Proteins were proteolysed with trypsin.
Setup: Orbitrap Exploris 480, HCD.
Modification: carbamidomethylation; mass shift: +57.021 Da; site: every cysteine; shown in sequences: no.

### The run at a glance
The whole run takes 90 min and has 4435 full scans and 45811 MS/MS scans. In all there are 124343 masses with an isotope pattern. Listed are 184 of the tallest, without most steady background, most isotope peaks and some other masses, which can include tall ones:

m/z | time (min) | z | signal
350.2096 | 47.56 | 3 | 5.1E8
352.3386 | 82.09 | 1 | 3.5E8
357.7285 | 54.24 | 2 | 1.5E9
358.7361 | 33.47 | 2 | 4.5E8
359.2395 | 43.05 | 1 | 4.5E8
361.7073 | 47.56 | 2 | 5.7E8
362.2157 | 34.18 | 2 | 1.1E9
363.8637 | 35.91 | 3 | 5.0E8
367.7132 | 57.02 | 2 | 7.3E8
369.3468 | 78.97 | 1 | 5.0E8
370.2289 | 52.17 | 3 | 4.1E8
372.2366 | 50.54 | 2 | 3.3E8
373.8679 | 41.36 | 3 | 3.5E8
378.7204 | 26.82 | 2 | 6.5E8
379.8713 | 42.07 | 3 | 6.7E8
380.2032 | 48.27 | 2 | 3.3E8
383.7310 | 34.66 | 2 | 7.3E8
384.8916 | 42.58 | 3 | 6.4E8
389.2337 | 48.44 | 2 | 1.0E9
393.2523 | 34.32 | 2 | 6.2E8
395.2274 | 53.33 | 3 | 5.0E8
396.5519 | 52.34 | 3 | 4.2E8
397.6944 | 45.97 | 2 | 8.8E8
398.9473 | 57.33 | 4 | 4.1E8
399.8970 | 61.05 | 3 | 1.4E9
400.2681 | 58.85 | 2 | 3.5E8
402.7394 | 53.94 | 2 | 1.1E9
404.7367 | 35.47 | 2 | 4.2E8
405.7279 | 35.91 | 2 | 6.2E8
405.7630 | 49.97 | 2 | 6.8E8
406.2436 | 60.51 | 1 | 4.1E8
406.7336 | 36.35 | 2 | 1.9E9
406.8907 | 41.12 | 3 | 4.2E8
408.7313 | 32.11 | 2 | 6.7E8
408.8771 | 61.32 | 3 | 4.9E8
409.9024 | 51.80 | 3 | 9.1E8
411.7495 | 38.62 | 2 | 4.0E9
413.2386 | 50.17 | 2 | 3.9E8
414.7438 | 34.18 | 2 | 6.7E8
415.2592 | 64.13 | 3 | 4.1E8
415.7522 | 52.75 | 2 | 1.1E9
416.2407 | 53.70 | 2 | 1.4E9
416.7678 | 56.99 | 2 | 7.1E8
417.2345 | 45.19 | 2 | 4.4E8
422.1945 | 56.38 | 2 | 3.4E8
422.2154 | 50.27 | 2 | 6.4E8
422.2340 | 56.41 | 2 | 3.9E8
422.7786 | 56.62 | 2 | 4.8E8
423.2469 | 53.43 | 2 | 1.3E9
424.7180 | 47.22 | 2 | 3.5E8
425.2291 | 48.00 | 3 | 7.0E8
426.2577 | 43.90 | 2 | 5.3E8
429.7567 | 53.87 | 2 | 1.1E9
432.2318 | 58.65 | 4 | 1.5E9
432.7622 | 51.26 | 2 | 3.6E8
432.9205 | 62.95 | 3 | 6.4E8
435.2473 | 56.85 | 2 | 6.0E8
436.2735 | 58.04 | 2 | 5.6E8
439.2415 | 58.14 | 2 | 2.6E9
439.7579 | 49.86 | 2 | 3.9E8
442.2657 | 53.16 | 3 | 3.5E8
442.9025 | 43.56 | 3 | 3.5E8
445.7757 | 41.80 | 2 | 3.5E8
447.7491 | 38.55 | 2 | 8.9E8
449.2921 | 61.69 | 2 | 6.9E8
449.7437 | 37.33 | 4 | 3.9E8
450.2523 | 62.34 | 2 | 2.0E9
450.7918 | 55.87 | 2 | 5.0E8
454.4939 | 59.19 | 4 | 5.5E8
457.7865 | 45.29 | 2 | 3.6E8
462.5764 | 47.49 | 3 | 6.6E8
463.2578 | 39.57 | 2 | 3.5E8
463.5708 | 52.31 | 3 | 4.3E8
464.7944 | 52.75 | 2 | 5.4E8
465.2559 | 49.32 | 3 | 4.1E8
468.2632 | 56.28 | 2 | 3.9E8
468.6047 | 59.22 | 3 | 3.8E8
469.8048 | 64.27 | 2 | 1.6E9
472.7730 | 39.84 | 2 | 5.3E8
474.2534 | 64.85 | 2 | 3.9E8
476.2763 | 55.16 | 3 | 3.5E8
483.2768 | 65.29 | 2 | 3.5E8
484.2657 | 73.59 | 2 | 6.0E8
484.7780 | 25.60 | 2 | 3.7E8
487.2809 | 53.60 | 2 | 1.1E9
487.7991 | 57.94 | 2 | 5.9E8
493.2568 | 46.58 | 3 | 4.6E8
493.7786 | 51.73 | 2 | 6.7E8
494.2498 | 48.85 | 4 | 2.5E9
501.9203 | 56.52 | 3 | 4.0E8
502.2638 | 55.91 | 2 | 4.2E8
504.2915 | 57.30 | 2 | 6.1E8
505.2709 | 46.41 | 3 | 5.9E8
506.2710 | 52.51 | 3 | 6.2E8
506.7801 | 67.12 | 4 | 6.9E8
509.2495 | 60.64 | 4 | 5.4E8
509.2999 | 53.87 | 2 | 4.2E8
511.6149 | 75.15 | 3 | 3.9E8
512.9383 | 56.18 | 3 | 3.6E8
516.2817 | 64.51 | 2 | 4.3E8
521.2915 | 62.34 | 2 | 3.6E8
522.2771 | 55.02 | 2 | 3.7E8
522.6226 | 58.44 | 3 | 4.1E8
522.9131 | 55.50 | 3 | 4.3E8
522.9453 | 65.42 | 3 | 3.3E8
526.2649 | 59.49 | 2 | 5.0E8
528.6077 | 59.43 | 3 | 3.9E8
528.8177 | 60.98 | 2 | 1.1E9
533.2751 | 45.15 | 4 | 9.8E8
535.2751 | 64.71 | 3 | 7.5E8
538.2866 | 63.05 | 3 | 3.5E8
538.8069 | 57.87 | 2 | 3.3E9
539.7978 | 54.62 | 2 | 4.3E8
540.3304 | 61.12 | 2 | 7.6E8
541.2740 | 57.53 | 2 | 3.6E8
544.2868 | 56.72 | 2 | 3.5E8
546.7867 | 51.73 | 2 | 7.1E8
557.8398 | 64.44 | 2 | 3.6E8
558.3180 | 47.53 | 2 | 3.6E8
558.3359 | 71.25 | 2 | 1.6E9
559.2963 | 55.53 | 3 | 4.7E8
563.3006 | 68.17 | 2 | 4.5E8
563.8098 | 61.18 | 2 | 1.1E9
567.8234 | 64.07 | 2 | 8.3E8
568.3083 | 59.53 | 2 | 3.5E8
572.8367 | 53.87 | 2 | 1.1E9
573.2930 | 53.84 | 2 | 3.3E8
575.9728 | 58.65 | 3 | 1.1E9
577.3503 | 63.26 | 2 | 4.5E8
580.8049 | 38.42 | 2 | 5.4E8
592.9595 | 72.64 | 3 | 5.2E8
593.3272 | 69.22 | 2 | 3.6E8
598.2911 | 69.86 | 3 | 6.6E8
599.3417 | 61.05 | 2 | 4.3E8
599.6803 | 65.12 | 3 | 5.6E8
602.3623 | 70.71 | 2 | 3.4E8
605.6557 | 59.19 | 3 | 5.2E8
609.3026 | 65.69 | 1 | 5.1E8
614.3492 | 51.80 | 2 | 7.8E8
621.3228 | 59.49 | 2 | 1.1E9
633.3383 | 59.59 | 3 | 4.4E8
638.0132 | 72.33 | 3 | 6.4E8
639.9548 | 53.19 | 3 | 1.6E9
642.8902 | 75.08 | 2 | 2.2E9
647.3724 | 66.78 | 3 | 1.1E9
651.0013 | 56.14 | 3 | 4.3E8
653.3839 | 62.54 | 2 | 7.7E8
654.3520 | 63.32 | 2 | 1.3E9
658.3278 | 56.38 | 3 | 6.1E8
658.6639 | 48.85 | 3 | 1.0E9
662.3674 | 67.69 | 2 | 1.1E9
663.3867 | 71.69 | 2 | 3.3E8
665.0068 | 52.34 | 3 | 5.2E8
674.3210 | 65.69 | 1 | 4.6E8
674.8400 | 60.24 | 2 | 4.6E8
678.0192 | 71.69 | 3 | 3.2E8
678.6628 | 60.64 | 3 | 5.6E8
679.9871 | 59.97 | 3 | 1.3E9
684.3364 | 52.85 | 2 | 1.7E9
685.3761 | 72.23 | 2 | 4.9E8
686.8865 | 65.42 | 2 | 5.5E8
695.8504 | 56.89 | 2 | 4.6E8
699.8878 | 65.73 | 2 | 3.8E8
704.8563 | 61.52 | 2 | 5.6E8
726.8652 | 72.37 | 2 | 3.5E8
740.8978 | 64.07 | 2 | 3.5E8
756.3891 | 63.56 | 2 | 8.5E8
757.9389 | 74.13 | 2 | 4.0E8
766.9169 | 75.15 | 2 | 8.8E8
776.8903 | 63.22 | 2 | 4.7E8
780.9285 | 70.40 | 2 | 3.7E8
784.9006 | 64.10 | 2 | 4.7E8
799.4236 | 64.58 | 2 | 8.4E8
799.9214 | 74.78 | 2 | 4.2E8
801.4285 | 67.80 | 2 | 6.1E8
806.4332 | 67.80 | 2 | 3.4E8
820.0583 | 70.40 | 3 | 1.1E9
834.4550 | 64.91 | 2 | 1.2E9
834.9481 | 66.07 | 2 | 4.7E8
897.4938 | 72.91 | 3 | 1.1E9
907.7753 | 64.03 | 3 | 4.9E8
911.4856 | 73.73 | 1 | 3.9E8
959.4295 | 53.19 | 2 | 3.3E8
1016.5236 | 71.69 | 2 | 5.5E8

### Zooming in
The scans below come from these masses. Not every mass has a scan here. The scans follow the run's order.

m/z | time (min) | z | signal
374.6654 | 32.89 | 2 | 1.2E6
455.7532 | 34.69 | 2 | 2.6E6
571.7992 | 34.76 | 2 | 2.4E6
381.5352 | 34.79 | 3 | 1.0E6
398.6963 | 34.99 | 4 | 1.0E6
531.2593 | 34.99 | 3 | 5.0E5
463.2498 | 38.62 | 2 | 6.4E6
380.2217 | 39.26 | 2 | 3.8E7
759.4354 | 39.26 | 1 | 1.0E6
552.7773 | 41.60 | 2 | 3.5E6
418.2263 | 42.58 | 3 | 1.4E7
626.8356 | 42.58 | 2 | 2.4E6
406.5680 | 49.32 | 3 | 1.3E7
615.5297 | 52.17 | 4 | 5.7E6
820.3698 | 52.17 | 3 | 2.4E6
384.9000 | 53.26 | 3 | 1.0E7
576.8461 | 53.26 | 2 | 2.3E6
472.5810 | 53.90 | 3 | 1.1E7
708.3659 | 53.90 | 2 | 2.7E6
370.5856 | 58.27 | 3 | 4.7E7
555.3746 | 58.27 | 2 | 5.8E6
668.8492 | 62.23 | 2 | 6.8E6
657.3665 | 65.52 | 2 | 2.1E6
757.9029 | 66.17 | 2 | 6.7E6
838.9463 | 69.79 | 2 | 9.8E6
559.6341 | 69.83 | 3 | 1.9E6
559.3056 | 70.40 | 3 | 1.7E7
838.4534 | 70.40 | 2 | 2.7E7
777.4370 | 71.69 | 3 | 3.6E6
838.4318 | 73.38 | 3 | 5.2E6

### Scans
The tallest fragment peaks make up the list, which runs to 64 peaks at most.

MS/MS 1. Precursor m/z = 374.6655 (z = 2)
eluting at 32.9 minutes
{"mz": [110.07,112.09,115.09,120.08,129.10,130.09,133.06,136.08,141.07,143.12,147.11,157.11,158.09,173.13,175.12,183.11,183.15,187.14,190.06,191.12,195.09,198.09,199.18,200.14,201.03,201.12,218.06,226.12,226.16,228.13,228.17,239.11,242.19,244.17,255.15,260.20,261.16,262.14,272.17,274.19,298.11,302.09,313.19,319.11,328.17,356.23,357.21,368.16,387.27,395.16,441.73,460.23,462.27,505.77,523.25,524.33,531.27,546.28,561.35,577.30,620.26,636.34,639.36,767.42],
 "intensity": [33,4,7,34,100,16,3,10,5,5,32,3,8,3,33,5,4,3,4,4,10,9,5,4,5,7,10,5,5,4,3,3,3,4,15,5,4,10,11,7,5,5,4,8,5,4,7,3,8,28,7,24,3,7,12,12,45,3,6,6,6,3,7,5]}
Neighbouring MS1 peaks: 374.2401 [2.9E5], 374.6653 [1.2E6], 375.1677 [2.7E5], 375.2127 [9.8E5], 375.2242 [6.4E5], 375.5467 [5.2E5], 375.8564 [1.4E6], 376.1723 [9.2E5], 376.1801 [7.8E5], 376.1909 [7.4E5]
Explained peaks:
175.12 → y1 +R
272.17 → y2 +P
460.23 → y4 +GM
531.27 → y5 +A
218.06 → b2 +GC
157.11 → y1-H2O
158.09 → y1-NH3
255.15 → y2-NH3
190.06 → a2
112.09 → immonium R-NH3
Peptide call: GCAGMPR (possible)

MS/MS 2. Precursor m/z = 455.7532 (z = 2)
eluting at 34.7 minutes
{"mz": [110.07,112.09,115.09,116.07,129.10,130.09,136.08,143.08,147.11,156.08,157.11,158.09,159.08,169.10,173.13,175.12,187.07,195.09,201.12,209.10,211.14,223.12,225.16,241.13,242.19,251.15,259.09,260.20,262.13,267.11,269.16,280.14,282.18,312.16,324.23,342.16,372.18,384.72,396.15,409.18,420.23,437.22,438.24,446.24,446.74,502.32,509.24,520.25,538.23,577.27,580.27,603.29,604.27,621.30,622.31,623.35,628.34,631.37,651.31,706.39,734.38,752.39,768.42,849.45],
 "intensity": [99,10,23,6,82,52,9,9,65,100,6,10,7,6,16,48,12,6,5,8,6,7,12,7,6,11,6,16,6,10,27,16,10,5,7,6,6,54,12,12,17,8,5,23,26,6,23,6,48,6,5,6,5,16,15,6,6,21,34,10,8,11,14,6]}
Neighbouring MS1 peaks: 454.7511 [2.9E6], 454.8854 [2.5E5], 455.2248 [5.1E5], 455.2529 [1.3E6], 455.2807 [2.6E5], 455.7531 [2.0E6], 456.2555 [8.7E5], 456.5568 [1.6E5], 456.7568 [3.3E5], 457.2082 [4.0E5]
Explained peaks:
147.11 → y1 +K
260.20 → y2 +I
502.32 → y4 +EI
631.37 → y5 +E
768.42 → y6 +H
384.72 → y6^2
420.23 → y7^2 +A
143.08 → b2 +AA
280.14 → b3 +H
409.18 → b4 +E
538.23 → b5 +E
651.31 → b6 +I
129.10 → y1-H2O
130.09 → y1-NH3
242.19 → y2-H2O
262.13 → b3-H2O
115.09 → a2
209.10 → int(AH)
259.09 → int(EE)
267.11 → int(HE)
372.18 → int(EEI)
396.15 → int(HEE)
509.24 → int(HEEI)
110.07 → immonium H
Peptide call: AAHEEIIK (confident)

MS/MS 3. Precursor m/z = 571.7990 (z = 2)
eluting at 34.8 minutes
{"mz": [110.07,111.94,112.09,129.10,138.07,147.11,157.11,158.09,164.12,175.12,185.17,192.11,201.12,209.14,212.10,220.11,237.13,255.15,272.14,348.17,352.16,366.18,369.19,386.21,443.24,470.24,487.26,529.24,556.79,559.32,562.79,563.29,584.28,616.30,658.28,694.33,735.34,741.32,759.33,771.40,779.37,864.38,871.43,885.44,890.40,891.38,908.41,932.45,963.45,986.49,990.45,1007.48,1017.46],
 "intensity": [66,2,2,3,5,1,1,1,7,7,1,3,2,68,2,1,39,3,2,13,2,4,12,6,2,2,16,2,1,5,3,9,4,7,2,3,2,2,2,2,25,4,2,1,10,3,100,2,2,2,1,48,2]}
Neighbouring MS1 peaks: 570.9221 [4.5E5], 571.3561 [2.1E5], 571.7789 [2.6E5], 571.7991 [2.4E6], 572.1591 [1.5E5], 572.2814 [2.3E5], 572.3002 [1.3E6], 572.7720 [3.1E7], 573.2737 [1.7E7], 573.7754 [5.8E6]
Explained peaks:
175.12 → y1 +R
559.32 → y5
771.40 → y7 +PD
885.44 → y8 +N
986.49 → y9 +T
584.28 → b5
871.43 → b8 +SLS
157.11 → y1-H2O
158.09 → y1-NH3
255.15 → y2-NH3
562.79 → precursor-H2O^2
563.29 → precursor-NH3^2
112.09 → immonium R-NH3
Peptide call: RTNPDSLSPR (probable)

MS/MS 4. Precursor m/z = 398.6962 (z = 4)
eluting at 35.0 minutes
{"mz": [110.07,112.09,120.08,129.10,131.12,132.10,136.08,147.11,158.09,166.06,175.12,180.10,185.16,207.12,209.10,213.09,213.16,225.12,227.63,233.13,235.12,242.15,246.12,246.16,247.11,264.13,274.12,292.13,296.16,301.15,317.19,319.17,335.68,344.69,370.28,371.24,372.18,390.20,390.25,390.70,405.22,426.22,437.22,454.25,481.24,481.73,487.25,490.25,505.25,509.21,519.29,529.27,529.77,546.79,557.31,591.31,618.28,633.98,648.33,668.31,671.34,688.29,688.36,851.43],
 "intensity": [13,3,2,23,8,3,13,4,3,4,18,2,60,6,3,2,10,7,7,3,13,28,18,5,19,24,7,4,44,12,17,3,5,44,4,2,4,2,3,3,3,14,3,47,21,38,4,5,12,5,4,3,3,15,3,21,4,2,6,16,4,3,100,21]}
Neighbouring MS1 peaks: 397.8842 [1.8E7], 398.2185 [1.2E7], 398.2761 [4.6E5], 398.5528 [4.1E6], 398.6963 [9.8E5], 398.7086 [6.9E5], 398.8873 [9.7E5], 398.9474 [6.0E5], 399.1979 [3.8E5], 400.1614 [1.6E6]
Explained peaks:
175.12 → y1 +R
390.25 → y3 +SK
519.29 → y4 +E
648.33 → y5 +E
487.25 → y8^2 +PDL
158.09 → y1-NH3
233.13 → a2
112.09 → immonium R-NH3
Peptide call: LM[+15.9949]KDDPDLEESKR (probable)
Probable second peptide in the scan: VLQYPHHAAR [z=3] - b2 213.16, y2 246.16, y3 317.19, y4 454.25, y5 591.31, y6 688.36, y7 851.43

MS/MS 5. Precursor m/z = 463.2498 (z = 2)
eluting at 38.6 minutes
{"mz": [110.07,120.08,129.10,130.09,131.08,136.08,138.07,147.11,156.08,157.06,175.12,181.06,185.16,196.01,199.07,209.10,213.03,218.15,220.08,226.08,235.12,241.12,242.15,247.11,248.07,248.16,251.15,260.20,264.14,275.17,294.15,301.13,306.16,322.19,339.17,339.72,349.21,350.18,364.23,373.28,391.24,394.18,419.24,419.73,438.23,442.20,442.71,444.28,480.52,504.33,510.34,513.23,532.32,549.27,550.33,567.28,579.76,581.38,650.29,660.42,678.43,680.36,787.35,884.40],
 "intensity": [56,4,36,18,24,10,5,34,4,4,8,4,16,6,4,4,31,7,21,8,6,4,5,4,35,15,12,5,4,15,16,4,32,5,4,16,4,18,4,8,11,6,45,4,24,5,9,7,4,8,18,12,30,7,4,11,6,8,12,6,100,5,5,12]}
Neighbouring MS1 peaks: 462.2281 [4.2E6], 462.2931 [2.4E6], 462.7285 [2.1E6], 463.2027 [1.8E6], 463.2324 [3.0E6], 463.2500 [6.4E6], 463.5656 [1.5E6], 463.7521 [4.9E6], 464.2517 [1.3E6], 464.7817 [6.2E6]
Explained peaks:
147.11 → y1 +K
260.20 → y2 +L
373.28 → y3 +L
510.34 → y4 +H
581.38 → y5 +A
678.43 → y6 +P
339.72 → y6^2
419.73 → y7^2 +C
248.07 → b2 +SC
129.10 → y1-H2O
130.09 → y1-NH3
220.08 → a2
306.16 → int(PAH)
322.19 → int(AHL)
364.23 → int(HLL)
419.24 → int(PAHL)
532.32 → int(PAHLL)
110.07 → immonium H
Peptide call: SCPAHLLK (confident)

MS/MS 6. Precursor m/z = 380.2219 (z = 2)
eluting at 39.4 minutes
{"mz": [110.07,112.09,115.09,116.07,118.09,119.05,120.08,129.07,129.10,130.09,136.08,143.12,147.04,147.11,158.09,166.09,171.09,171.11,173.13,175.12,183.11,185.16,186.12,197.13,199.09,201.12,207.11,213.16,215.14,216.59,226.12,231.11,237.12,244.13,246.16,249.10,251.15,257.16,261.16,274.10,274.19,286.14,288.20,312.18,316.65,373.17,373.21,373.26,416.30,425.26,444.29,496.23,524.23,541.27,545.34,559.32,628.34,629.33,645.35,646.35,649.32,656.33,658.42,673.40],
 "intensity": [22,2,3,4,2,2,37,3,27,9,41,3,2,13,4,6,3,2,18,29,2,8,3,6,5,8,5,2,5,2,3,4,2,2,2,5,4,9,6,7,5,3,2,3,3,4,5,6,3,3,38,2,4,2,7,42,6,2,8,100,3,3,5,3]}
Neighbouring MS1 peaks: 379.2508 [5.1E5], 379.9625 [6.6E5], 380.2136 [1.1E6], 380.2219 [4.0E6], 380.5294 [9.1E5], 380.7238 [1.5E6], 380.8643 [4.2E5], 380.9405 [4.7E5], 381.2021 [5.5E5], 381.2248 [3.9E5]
Explained peaks:
175.12 → y1 +R
274.19 → y2 +V
373.26 → y3 +V
444.29 → y4 +A
559.32 → y5 +D
646.35 → y6 +S
201.12 → b2 +IS
158.09 → y1-NH3
257.16 → y2-NH3
628.34 → y6-H2O
183.11 → b2-H2O
173.13 → a2
143.12 → int(AV-CO)
171.11 → int(AV)
274.10 → int(SDA)
286.14 → int(DAV)
373.17 → int(SDAV)
112.09 → immonium R-NH3
Peptide call: ISDAVVR (confident)

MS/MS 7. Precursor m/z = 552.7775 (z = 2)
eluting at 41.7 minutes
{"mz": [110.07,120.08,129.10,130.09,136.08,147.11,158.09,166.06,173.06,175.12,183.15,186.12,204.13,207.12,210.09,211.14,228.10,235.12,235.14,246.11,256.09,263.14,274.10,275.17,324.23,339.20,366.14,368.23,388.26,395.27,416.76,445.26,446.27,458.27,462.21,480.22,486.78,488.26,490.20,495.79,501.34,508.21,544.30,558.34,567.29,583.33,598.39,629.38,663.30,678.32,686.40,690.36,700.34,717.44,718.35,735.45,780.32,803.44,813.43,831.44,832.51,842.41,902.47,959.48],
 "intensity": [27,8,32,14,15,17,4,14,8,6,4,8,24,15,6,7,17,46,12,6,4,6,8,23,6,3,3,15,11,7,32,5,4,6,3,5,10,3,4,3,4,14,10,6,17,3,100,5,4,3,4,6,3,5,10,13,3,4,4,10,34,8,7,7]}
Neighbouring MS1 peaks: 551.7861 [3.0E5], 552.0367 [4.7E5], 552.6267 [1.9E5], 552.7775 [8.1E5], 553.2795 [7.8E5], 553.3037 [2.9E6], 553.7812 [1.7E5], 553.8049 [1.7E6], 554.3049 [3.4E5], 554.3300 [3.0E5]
Explained peaks:
147.11 → y1 +K
567.29 → y5
842.41 → y7 +FQ
263.14 → b2 +VY
129.10 → y1-H2O
130.09 → y1-NH3
678.32 → y6-NH3
235.14 → a2
110.07 → immonium H
120.08 → immonium F
136.08 → immonium Y
Peptide call: VYFQPEGHK (possible)

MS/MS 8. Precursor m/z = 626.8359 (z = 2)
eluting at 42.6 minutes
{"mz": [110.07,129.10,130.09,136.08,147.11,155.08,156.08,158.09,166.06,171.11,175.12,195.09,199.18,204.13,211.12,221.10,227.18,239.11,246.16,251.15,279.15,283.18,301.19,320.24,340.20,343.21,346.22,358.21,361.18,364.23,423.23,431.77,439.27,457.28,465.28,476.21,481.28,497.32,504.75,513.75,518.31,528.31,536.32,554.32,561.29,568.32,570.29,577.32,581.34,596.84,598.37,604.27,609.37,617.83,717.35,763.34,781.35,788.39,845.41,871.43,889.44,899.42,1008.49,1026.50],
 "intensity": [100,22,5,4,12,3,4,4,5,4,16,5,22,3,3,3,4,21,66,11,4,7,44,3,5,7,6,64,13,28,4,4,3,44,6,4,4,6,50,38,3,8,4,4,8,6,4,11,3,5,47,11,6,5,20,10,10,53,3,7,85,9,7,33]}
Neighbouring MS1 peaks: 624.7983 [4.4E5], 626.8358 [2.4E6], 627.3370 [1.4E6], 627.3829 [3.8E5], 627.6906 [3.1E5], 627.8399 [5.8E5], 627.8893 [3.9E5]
Explained peaks:
175.12 → y1 +R
246.16 → y2 +A
361.18 → y3 +D
476.21 → y4 +D
604.27 → y5 +Q
717.35 → y6 +L
788.39 → y7 +A
889.44 → y8 +T
1026.50 → y9 +H
513.75 → y9^2
570.29 → y10^2 +I
227.18 → b2 +II
364.23 → b3 +H
465.28 → b4 +T
536.32 → b5 +A
158.09 → y1-NH3
871.43 → y8-H2O
1008.49 → y9-H2O
504.75 → y9-H2O^2
561.29 → y10-H2O^2
346.22 → b3-H2O
518.31 → b5-H2O
199.18 → a2
617.83 → precursor-H2O^2
211.12 → int(HT-CO)
221.10 → int(HT-H2O)
239.11 → int(HT)
251.15 → int(IH)
423.23 → int(IHTA)
110.07 → immonium H
Peptide call: IIHTALQDDAR (confident)

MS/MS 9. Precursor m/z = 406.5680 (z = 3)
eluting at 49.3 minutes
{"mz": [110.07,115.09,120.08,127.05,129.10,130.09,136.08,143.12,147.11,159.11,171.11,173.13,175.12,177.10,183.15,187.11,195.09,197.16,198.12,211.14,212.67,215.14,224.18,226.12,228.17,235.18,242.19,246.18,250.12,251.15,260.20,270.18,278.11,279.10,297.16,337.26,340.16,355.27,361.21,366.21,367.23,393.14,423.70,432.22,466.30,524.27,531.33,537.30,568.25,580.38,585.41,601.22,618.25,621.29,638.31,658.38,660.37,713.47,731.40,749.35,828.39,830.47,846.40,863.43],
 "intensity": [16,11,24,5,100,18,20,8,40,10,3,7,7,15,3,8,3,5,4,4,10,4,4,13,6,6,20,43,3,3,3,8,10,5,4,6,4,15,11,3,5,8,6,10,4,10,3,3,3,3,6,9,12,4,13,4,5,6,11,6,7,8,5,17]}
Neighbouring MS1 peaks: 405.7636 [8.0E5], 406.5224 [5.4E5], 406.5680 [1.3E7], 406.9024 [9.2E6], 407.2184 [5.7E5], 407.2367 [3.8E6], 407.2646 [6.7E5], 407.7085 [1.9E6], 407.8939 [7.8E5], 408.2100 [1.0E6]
Explained peaks:
147.11 → y1 +K
246.18 → y2 +V
361.21 → y3 +D
524.27 → y4 +Y
638.31 → y5 +N
863.43 → y7 +PQ
432.22 → y7^2
242.19 → b2 +LK
355.27 → b3 +L
580.38 → b5 +PQ
129.10 → y1-H2O
130.09 → y1-NH3
228.17 → y2-H2O
621.29 → y5-NH3
749.35 → y6-NH3
846.40 → y7-NH3
423.70 → y7-NH3^2
224.18 → b2-H2O
337.26 → b3-H2O
340.16 → int(PQN)
393.14 → int(NYD)
618.25 → int(PQNYD)
136.08 → immonium Y
Peptide call: LKLPQNYDVK (confident)
Probable second peptide in the scan: GFSVVAEEVRK [z=3] - y4 531.33, y5 660.37, y6 731.40, y7 830.47

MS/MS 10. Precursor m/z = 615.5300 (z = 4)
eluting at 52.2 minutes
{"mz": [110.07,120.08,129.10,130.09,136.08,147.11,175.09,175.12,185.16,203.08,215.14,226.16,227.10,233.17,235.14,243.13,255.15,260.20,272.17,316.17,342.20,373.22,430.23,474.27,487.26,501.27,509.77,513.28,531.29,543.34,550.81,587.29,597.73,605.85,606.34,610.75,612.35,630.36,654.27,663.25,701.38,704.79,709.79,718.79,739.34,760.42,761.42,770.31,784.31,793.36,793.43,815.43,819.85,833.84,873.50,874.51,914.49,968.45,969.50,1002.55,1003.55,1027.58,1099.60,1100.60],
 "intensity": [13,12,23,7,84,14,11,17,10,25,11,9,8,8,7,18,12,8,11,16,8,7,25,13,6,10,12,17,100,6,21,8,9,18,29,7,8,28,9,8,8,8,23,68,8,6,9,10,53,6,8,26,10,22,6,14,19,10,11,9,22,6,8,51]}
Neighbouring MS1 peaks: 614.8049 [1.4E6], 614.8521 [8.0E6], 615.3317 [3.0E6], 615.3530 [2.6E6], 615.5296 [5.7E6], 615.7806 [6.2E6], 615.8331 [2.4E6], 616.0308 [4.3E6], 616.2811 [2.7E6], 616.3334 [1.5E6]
Explained peaks:
175.12 → y1 +R
272.17 → y2 +P
373.22 → y3 +T
474.27 → y4 +T
531.29 → y5 +G
630.36 → y6 +V
793.43 → y7 +Y
243.13 → b2 +IE
342.20 → b3 +V
610.75 → b10^2
654.27 → b11^2 +S
718.79 → b12^2 +E
784.31 → b13^2 +M
833.84 → b14^2 +V
255.15 → y2-NH3
513.28 → y5-H2O
612.35 → y6-H2O
709.79 → b12-H2O^2
215.14 → a2
110.07 → immonium H
136.08 → immonium Y
Peptide call: IEVVDHDCDHSEMVYVGTTPR (confident)

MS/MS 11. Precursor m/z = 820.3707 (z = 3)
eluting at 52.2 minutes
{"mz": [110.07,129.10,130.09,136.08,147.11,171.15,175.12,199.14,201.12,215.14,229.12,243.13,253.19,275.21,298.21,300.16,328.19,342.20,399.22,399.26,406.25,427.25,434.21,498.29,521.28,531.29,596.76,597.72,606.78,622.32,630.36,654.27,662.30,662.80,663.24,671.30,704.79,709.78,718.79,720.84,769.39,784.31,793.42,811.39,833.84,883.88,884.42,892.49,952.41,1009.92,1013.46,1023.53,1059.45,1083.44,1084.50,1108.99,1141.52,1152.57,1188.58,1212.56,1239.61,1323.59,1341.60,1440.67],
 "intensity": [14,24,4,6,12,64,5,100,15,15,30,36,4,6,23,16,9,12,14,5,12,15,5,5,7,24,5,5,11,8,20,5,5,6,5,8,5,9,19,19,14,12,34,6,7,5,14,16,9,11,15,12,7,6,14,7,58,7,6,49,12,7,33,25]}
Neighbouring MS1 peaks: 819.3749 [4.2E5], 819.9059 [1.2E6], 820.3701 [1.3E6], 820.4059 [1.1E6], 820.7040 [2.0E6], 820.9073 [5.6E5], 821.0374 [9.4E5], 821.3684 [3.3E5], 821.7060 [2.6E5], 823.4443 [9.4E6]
The same neutral mass as scan 10, in a different charge state and at about the same time. Shared peaks include that scan's b11^2, b12^2, b13^2, b14^2, y1, y5, y6 and y7.
Explained peaks:
175.12 → y1 +R
531.29 → y5
630.36 → y6 +V
793.42 → y7 +Y
892.49 → y8 +V
1023.53 → y9 +M
1152.57 → y10 +E
1239.61 → y11 +S
883.88 → y15^2
952.41 → y16^2 +H
1009.92 → y17^2 +D
1059.45 → y18^2 +V
1108.99 → y19^2 +V
243.13 → b2 +IE
342.20 → b3 +V
1083.44 → b9
654.27 → b11^2 +HS
718.79 → b12^2 +E
784.31 → b13^2 +M
833.84 → b14^2 +V
709.78 → b12-H2O^2
215.14 → a2
300.16 → int(TTP)
328.19 → int(EVV)
110.07 → immonium H
136.08 → immonium Y
Peptide call: IEVVDHDCDHSEMVYVGTTPR (confident)

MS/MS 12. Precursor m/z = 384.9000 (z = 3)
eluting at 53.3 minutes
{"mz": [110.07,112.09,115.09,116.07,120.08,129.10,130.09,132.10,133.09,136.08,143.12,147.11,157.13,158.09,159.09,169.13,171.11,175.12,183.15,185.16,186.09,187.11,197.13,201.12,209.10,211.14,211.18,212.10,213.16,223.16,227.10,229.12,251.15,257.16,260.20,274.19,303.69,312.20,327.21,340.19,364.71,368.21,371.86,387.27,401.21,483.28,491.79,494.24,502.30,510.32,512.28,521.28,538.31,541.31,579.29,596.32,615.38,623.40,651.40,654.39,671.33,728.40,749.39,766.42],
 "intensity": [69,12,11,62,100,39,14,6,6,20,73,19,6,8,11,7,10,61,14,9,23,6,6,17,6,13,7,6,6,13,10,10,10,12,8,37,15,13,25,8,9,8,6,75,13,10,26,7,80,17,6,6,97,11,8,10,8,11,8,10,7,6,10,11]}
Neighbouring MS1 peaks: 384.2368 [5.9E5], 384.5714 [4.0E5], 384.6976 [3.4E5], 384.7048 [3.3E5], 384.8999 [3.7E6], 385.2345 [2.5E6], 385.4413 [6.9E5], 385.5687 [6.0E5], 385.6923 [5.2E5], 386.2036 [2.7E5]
Explained peaks:
175.12 → y1 +R
274.19 → y2 +V
387.27 → y3 +L
502.30 → y4 +D
615.38 → y5 +L
491.79 → y8^2 +RPN
171.11 → b2 +GI
327.21 → b3 +R
538.31 → b5 +PN
651.40 → b6 +L
766.42 → b7 +D
158.09 → y1-NH3
257.16 → y2-NH3
483.28 → y8-NH3^2
521.28 → b5-NH3
749.39 → b7-NH3
143.12 → a2
510.32 → a5
623.40 → a6
185.16 → int(LV-CO)
201.12 → int(LD-CO)
212.10 → int(PN)
213.16 → int(LV)
229.12 → int(LD)
368.21 → int(RPN)
112.09 → immonium R-NH3
Peptide call: GIRPNLDLVR (confident)

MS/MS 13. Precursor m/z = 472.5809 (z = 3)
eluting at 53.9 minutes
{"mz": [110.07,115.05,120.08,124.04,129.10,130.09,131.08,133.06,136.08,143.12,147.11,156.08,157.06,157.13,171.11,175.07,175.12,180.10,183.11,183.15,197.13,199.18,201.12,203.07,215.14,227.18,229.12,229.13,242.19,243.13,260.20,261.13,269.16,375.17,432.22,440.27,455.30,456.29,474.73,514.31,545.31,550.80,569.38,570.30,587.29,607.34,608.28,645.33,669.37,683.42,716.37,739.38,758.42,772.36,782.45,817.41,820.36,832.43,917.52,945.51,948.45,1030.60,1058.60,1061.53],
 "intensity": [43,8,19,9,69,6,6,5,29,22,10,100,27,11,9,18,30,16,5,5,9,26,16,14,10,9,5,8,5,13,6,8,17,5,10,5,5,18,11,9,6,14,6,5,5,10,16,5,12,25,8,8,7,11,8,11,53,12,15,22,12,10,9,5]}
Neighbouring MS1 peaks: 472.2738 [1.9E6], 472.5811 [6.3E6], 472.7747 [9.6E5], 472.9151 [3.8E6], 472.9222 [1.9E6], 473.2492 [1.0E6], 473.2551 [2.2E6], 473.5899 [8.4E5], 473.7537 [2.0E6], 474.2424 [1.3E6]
Explained peaks:
156.08 → y1 +H
269.16 → y2 +L
432.22 → y3 +Y
545.31 → y4 +L
758.42 → y6 +NV
550.80 → y9^2 +GRE
607.34 → y10^2 +I
203.07 → b2 +SD
772.36 → b7
175.07 → a2
110.07 → immonium H
136.08 → immonium Y
Peptide call: SDIGRENVLYLH (confident)

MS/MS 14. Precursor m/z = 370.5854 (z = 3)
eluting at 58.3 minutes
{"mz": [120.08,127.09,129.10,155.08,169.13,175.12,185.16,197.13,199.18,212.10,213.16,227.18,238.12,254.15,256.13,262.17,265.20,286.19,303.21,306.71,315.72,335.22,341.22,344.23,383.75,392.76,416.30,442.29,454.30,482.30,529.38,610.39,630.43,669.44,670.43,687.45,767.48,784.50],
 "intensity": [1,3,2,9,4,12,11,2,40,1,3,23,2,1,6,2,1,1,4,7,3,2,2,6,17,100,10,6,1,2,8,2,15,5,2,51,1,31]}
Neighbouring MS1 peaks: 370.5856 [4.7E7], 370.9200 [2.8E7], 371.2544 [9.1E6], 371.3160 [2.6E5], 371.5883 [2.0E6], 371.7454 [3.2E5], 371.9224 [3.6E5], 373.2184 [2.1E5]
Explained peaks:
175.12 → y1 +R
303.21 → y2 +K
416.30 → y3 +L
529.38 → y4 +L
265.20 → y4^2
630.43 → y5 +T
315.72 → y5^2
687.45 → y6 +G
344.23 → y6^2
784.50 → y7 +P
392.76 → y7^2
262.17 → y7^3
442.29 → y8^2 +V
227.18 → b2 +LL
286.19 → y2-NH3
306.71 → y5-H2O^2
669.44 → y6-H2O
335.22 → y6-H2O^2
767.48 → y7-NH3
383.75 → y7-H2O^2
199.18 → a2
127.09 → int(PG-CO)
155.08 → int(PG)
169.13 → int(VP-CO)
185.16 → int(LV-CO)
197.13 → int(VP)
213.16 → int(LV)
238.12 → int(PGT-H2O)
254.15 → int(VPG)
256.13 → int(PGT)
482.30 → int(PGTLL)
610.39 → int(PGTLLK)
Peptide call: LLVPGTLLKR (confident)

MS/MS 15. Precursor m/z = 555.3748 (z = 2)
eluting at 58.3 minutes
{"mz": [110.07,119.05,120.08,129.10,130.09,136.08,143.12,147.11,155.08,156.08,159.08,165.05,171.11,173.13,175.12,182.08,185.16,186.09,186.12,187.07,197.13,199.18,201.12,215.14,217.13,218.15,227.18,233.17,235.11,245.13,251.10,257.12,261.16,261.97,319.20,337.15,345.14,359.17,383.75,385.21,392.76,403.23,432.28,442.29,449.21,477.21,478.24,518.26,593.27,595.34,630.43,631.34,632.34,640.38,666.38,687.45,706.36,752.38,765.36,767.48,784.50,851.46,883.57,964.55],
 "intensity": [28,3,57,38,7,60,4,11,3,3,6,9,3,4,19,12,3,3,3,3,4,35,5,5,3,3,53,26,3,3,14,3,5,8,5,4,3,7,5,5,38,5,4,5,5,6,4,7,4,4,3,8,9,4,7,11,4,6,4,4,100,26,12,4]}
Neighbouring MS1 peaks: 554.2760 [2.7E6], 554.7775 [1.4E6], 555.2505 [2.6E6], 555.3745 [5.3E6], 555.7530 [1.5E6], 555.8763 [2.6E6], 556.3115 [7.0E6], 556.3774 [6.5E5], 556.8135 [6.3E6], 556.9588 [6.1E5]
Same neutral mass as scan 14, at another charge and at about the same time. Recurring here: that scan's b2, y1, y5, y6, y7, y7^2 and y8^2.
Explained peaks:
175.12 → y1 +R
630.43 → y5
687.45 → y6 +G
784.50 → y7 +P
392.76 → y7^2
883.57 → y8 +V
442.29 → y8^2
227.18 → b2 +LL
767.48 → y7-NH3
383.75 → y7-H2O^2
199.18 → a2
Peptide call: LLVPGTLLKR (confident)
Probable second peptide in the scan: FLGQAYLTAK [z=2] - y1 147.11, y2 218.15, b2 261.16, y3 319.20, y4 432.28, y5 595.34, y6 666.38, y8 851.46, y9 964.55

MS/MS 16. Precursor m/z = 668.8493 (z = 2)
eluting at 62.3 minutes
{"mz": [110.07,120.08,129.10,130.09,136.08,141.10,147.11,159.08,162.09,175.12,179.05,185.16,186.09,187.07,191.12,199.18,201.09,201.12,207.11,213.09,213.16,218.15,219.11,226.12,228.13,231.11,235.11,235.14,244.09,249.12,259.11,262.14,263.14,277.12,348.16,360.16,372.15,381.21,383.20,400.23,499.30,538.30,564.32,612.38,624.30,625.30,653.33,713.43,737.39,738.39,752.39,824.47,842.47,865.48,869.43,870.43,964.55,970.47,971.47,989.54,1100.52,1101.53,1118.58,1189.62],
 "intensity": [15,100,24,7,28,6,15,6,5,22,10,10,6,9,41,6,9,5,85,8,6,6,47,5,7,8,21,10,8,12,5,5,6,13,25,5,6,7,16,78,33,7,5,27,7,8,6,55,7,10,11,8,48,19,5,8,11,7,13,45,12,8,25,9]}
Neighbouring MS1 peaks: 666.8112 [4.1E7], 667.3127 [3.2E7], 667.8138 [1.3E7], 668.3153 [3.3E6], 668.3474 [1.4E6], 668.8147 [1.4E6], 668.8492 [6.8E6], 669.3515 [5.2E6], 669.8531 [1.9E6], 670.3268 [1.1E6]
Explained peaks:
175.12 → y1 +R
400.23 → y3 +PQ
499.30 → y4 +V
612.38 → y5 +L
713.43 → y6 +T
842.47 → y7 +E
989.54 → y8 +F
1118.58 → y9 +E
1189.62 → y10 +A
219.11 → b2 +FA
348.16 → b3 +E
383.20 → y3-NH3
824.47 → y7-H2O
191.12 → a2
185.16 → int(LV-CO)
201.09 → int(AE)
213.16 → int(LV)
226.12 → int(PQ)
249.12 → int(EF-CO)
259.11 → int(EF-H2O)
277.12 → int(EF)
120.08 → immonium F
Peptide call: FAEFETLVPQR (confident)

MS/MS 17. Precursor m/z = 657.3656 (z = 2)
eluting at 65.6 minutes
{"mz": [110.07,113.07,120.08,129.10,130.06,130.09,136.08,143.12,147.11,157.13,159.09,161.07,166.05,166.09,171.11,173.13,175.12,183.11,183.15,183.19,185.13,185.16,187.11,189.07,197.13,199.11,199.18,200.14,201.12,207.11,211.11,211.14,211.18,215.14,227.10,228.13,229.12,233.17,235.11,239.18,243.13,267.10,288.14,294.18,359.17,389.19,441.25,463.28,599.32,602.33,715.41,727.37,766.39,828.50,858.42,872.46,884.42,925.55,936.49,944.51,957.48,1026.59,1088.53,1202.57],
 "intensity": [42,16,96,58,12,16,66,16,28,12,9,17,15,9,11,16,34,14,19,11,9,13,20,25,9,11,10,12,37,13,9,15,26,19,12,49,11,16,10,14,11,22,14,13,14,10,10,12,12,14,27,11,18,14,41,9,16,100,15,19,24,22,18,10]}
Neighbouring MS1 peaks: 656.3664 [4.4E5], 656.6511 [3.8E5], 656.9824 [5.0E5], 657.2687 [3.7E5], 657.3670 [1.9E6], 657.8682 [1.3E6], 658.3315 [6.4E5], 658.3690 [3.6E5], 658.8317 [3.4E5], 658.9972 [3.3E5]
Explained peaks:
175.12 → y1 +R
602.33 → y5
715.41 → y6 +I
828.50 → y7 +I
925.55 → y8 +P
463.28 → y8^2
1026.59 → y9 +T
189.07 → b2 +GM
288.14 → b3 +V
389.19 → b4 +T
599.32 → b6 +PI
161.07 → a2
Peptide call: GMVTPIINLAER (confident)

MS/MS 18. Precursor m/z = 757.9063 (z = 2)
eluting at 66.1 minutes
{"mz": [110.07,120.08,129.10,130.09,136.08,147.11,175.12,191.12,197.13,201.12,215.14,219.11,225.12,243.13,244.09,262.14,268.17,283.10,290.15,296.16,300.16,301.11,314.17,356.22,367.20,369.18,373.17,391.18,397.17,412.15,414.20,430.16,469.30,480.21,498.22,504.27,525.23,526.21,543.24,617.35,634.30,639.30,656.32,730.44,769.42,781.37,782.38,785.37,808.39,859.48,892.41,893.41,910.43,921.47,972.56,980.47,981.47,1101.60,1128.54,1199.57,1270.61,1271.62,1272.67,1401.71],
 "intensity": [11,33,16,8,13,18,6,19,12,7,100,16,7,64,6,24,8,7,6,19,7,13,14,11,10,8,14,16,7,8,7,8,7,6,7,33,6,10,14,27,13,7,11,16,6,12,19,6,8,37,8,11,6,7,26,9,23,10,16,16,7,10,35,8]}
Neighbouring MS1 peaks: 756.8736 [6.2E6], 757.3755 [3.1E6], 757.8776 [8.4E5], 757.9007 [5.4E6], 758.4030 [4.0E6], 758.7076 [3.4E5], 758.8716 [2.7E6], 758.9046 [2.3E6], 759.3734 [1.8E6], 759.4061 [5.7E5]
Explained peaks:
147.11 → y1 +K
262.14 → y2 +D
391.18 → y3 +E
504.27 → y4 +I
617.35 → y5 +I
730.44 → y6 +I
859.48 → y7 +E
972.56 → y8 +I
1101.60 → y9 +E
1272.67 → y11 +GN
1401.71 → y12 +E
243.13 → b2 +IE
300.16 → b3 +G
414.20 → b4 +N
543.24 → b5 +E
656.32 → b6 +I
785.37 → b7 +E
129.10 → y1-H2O
130.09 → y1-NH3
373.17 → y3-H2O
225.12 → b2-H2O
397.17 → b4-NH3
525.23 → b5-H2O
526.21 → b5-NH3
639.30 → b6-NH3
215.14 → a2
244.09 → int(NE)
283.10 → int(EGN-H2O)
301.11 → int(EGN)
356.22 → int(IEI)
430.16 → int(EGNE)
469.30 → int(IEII)
Peptide call: IEGNEIEIIIEDK (probable)
Probable second peptide in the scan: ELAAFAQFGSDLDK [z=2] - b3 314.17, y6 634.30, y7 781.37, y9 980.47

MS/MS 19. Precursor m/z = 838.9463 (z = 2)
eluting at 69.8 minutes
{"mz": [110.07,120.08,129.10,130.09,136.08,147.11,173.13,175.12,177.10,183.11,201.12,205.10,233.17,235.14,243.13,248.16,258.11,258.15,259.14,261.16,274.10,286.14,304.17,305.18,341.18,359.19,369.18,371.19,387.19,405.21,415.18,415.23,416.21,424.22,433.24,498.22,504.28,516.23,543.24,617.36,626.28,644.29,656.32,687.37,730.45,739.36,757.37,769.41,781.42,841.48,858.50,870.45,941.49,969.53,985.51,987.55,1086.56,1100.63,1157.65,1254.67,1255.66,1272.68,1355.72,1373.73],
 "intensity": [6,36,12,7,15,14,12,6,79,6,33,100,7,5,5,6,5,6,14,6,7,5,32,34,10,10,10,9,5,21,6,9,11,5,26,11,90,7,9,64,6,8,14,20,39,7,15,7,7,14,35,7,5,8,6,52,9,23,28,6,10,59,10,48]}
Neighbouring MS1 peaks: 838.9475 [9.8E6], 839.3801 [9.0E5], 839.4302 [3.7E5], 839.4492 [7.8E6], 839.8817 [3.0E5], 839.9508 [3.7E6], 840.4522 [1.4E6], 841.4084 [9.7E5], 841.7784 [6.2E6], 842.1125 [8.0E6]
Explained peaks:
147.11 → y1 +K
248.16 → y2 +T
305.18 → y3 +G
433.24 → y4 +Q
504.28 → y5 +A
617.36 → y6 +I
730.45 → y7 +I
858.50 → y8 +Q
987.55 → y9 +E
1100.63 → y10 +L
1157.65 → y11 +G
1272.68 → y12 +N[+0.9840]
1373.73 → y13 +T
687.37 → y13^2
205.10 → b2 +GF
304.17 → b3 +V
405.21 → b4 +T
129.10 → y1-H2O
130.09 → y1-NH3
415.23 → y4-H2O
416.21 → y4-NH3
841.48 → y8-NH3
969.53 → y9-H2O
1254.67 → y12-H2O
1255.66 → y12-NH3
1355.72 → y13-H2O
177.10 → a2
173.13 → int(VT-CO)
183.11 → int(VT-H2O)
201.12 → int(VT)
243.13 → int(LE)
258.11 → int(EQ)
274.10 → int(TN[+0.9840]G)
286.14 → int(N[+0.9840]GL)
371.19 → int(LEQ)
387.19 → int(TN[+0.9840]GL)
415.18 → int(N[+0.9840]GLE)
120.08 → immonium F
Peptide call: GFVTN[+0.9840]GLEQIIAQGTK (confident)

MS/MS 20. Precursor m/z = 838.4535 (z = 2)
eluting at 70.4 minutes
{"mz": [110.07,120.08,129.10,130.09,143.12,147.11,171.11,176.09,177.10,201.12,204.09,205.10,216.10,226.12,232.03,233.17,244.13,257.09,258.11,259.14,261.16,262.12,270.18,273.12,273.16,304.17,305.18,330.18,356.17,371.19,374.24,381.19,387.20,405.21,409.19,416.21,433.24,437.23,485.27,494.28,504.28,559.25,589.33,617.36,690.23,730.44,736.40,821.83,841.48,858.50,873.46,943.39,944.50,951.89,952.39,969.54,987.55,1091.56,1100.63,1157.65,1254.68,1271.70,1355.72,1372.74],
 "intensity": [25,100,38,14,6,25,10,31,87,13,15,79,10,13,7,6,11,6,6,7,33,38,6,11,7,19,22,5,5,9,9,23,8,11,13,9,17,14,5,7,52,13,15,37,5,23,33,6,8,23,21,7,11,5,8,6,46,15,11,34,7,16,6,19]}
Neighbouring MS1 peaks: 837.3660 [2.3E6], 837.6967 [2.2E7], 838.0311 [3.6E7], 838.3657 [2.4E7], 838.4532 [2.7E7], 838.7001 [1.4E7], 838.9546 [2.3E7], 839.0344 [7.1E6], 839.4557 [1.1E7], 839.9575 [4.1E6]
Against scan 19, this peptide measures about 0.99 Da lighter. Recurring here: that scan's y4, y5, y6, y7, y8, y9, y10 and y11. Shifted by that mass: that scan's y12 to 1271.70, y13 to 1372.74.
Explained peaks:
147.11 → y1 +K
305.18 → y3 +GT
433.24 → y4 +Q
504.28 → y5 +A
617.36 → y6 +I
730.44 → y7 +I
858.50 → y8 +Q
987.55 → y9 +E
494.28 → y9^2
1100.63 → y10 +L
1157.65 → y11 +G
1271.70 → y12 +N
1372.74 → y13 +T
205.10 → b2 +GF
304.17 → b3 +V
405.21 → b4 +T
129.10 → y1-H2O
130.09 → y1-NH3
416.21 → y4-NH3
841.48 → y8-NH3
969.54 → y9-H2O
485.27 → y9-H2O^2
1254.68 → y12-NH3
1355.72 → y13-NH3
387.20 → b4-H2O
559.25 → b6-NH3
177.10 → a2
143.12 → int(GL-CO)
171.11 → int(GL)
201.12 → int(VT)
216.10 → int(TN)
258.11 → int(EQ)
273.12 → int(TNG)
371.19 → int(LEQ)
120.08 → immonium F
Peptide call: GFVTNGLEQIIAQGTK (confident)

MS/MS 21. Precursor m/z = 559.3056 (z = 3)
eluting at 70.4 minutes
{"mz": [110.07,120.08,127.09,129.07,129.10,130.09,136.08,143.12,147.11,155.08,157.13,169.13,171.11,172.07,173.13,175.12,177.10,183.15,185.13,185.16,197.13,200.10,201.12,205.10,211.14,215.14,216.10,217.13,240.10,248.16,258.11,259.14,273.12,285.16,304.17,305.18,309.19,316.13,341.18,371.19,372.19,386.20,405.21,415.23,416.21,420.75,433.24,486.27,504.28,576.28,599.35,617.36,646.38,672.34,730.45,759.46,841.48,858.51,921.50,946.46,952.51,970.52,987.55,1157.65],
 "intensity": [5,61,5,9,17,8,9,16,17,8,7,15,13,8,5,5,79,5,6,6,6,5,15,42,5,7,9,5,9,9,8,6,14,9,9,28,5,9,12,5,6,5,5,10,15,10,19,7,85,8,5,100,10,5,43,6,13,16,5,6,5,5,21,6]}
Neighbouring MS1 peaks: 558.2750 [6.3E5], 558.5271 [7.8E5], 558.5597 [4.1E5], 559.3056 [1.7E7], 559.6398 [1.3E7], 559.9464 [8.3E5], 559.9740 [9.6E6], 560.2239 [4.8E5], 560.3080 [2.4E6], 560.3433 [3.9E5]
Same neutral mass as scan 20, in a different charge state and at about the same time. Recurring here: that scan's y3, y4, y5, y6, y7, y8, y9 and y11.
Explained peaks:
147.11 → y1 +K
248.16 → y2 +T
305.18 → y3 +G
433.24 → y4 +Q
504.28 → y5 +A
617.36 → y6 +I
309.19 → y6^2
730.45 → y7 +I
858.51 → y8 +Q
987.55 → y9 +E
1157.65 → y11 +GL
205.10 → b2 +GF
304.17 → b3 +V
405.21 → b4 +T
576.28 → b6 +NG
946.46 → b9 +LEQ
129.10 → y1-H2O
130.09 → y1-NH3
415.23 → y4-H2O
416.21 → y4-NH3
486.27 → y5-H2O
599.35 → y6-H2O
841.48 → y8-NH3
420.75 → y8-H2O^2
970.52 → y9-NH3
672.34 → b7-NH3
177.10 → a2
143.12 → int(GL-CO)
157.13 → int(IA-CO)
171.11 → int(GL)
172.07 → int(NG)
173.13 → int(VT-CO)
185.13 → int(IA)
200.10 → int(AQ)
201.12 → int(VT)
216.10 → int(TN)
240.10 → int(EQ-H2O)
258.11 → int(EQ)
273.12 → int(TNG)
285.16 → int(NGL)
371.19 → int(LEQ)
372.19 → int(VTNG)
386.20 → int(TNGL)
120.08 → immonium F
Peptide call: GFVTNGLEQIIAQGTK (confident)

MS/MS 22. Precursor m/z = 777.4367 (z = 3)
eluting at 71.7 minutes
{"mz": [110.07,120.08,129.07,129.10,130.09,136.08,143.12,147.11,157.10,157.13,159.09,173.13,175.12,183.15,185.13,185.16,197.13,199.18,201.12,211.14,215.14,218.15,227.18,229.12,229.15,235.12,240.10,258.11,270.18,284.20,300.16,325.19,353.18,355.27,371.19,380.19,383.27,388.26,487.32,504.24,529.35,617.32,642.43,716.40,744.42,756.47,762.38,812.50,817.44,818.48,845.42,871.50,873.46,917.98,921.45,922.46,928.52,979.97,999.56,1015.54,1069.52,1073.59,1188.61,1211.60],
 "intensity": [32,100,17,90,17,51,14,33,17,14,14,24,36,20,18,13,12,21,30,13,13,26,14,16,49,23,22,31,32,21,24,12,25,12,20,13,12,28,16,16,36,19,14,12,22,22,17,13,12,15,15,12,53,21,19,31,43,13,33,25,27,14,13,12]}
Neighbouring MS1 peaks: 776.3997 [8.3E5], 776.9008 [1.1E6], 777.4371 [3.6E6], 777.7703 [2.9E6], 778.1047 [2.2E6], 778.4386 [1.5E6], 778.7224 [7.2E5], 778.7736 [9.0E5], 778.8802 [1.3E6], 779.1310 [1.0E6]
Explained peaks:
147.11 → y1 +K
218.15 → y2 +A
388.26 → y4 +GI
487.32 → y5 +V
744.42 → y7 +EQ
873.46 → y8 +E
1073.59 → y10 +TV
1188.61 → y11 +D
917.98 → y17^2
157.10 → b2 +VG
270.18 → b3 +L
383.27 → b4 +L
130.09 → y1-NH3
201.12 → y2-NH3
129.10 → a2
355.27 → a4
284.20 → int(GLL)
300.16 → int(LEG)
380.19 → int(HLE)
110.07 → immonium H
Peptide call: VGLLLPHLEGIDTVEEQVGIAK (confident)

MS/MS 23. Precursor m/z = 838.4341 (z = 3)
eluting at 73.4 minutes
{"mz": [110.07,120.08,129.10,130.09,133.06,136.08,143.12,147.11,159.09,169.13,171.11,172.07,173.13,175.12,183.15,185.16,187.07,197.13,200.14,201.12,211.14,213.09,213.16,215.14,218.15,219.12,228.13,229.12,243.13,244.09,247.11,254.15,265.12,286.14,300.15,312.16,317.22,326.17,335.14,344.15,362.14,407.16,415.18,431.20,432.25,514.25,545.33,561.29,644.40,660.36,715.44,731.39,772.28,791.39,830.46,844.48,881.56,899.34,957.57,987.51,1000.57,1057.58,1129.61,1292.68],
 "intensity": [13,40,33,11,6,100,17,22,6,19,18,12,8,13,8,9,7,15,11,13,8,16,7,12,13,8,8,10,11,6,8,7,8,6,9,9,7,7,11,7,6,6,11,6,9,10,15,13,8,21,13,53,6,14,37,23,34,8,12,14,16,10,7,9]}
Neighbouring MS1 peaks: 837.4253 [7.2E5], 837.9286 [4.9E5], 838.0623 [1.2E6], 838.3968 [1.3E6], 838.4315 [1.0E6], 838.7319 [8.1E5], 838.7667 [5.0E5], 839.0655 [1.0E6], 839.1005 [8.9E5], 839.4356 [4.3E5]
Explained peaks:
147.11 → y1 +K
545.33 → y5
644.40 → y6 +V
715.44 → y7 +A
844.48 → y8 +E
957.57 → y9 +I
1292.68 → y12 +GDY
791.39 → b7
987.51 → b9 +PV
129.10 → y1-H2O
130.09 → y1-NH3
326.17 → b3-NH3
228.13 → int(AVG)
244.09 → int(AGD)
286.14 → int(VGE)
300.15 → int(EAV)
407.16 → int(YAGD)
120.08 → immonium F
136.08 → immonium Y
Peptide call: DKVEFTAPVYAGDYIEAVGEIVK (probable)

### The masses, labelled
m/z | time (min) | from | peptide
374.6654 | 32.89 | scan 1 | GCAGMPR (uncertain)
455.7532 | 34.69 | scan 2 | AAHEEIIK
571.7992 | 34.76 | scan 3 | RTNPDSLSPR
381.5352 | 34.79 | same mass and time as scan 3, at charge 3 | RTNPDSLSPR
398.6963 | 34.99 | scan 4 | LM[+15.9949]KDDPDLEESKR
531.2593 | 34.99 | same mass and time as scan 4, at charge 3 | LM[+15.9949]KDDPDLEESKR
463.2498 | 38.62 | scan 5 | SCPAHLLK
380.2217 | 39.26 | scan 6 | ISDAVVR
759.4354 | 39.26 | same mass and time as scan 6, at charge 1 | ISDAVVR
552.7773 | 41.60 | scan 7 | VYFQPEGHK (only a guess)
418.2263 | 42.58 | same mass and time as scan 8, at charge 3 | IIHTALQDDAR
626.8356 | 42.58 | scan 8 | IIHTALQDDAR
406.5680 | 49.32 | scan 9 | LKLPQNYDVK
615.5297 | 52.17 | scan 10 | IEVVDHDCDHSEMVYVGTTPR
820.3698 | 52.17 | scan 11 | IEVVDHDCDHSEMVYVGTTPR
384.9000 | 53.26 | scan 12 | GIRPNLDLVR
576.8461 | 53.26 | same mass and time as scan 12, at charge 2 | GIRPNLDLVR
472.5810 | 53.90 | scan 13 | SDIGRENVLYLH
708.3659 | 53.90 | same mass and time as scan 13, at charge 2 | SDIGRENVLYLH
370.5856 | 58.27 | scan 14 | LLVPGTLLKR
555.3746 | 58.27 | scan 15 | LLVPGTLLKR
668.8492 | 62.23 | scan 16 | FAEFETLVPQR
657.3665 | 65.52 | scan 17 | GMVTPIINLAER
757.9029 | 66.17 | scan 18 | IEGNEIEIIIEDK
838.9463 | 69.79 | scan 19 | GFVTN[+0.9840]GLEQIIAQGTK
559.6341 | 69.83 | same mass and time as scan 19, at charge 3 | GFVTN[+0.9840]GLEQIIAQGTK
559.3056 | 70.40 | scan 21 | GFVTNGLEQIIAQGTK
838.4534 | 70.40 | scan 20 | GFVTNGLEQIIAQGTK
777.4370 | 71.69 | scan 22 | VGLLLPHLEGIDTVEEQVGIAK
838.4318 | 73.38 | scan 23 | DKVEFTAPVYAGDYIEAVGEIVK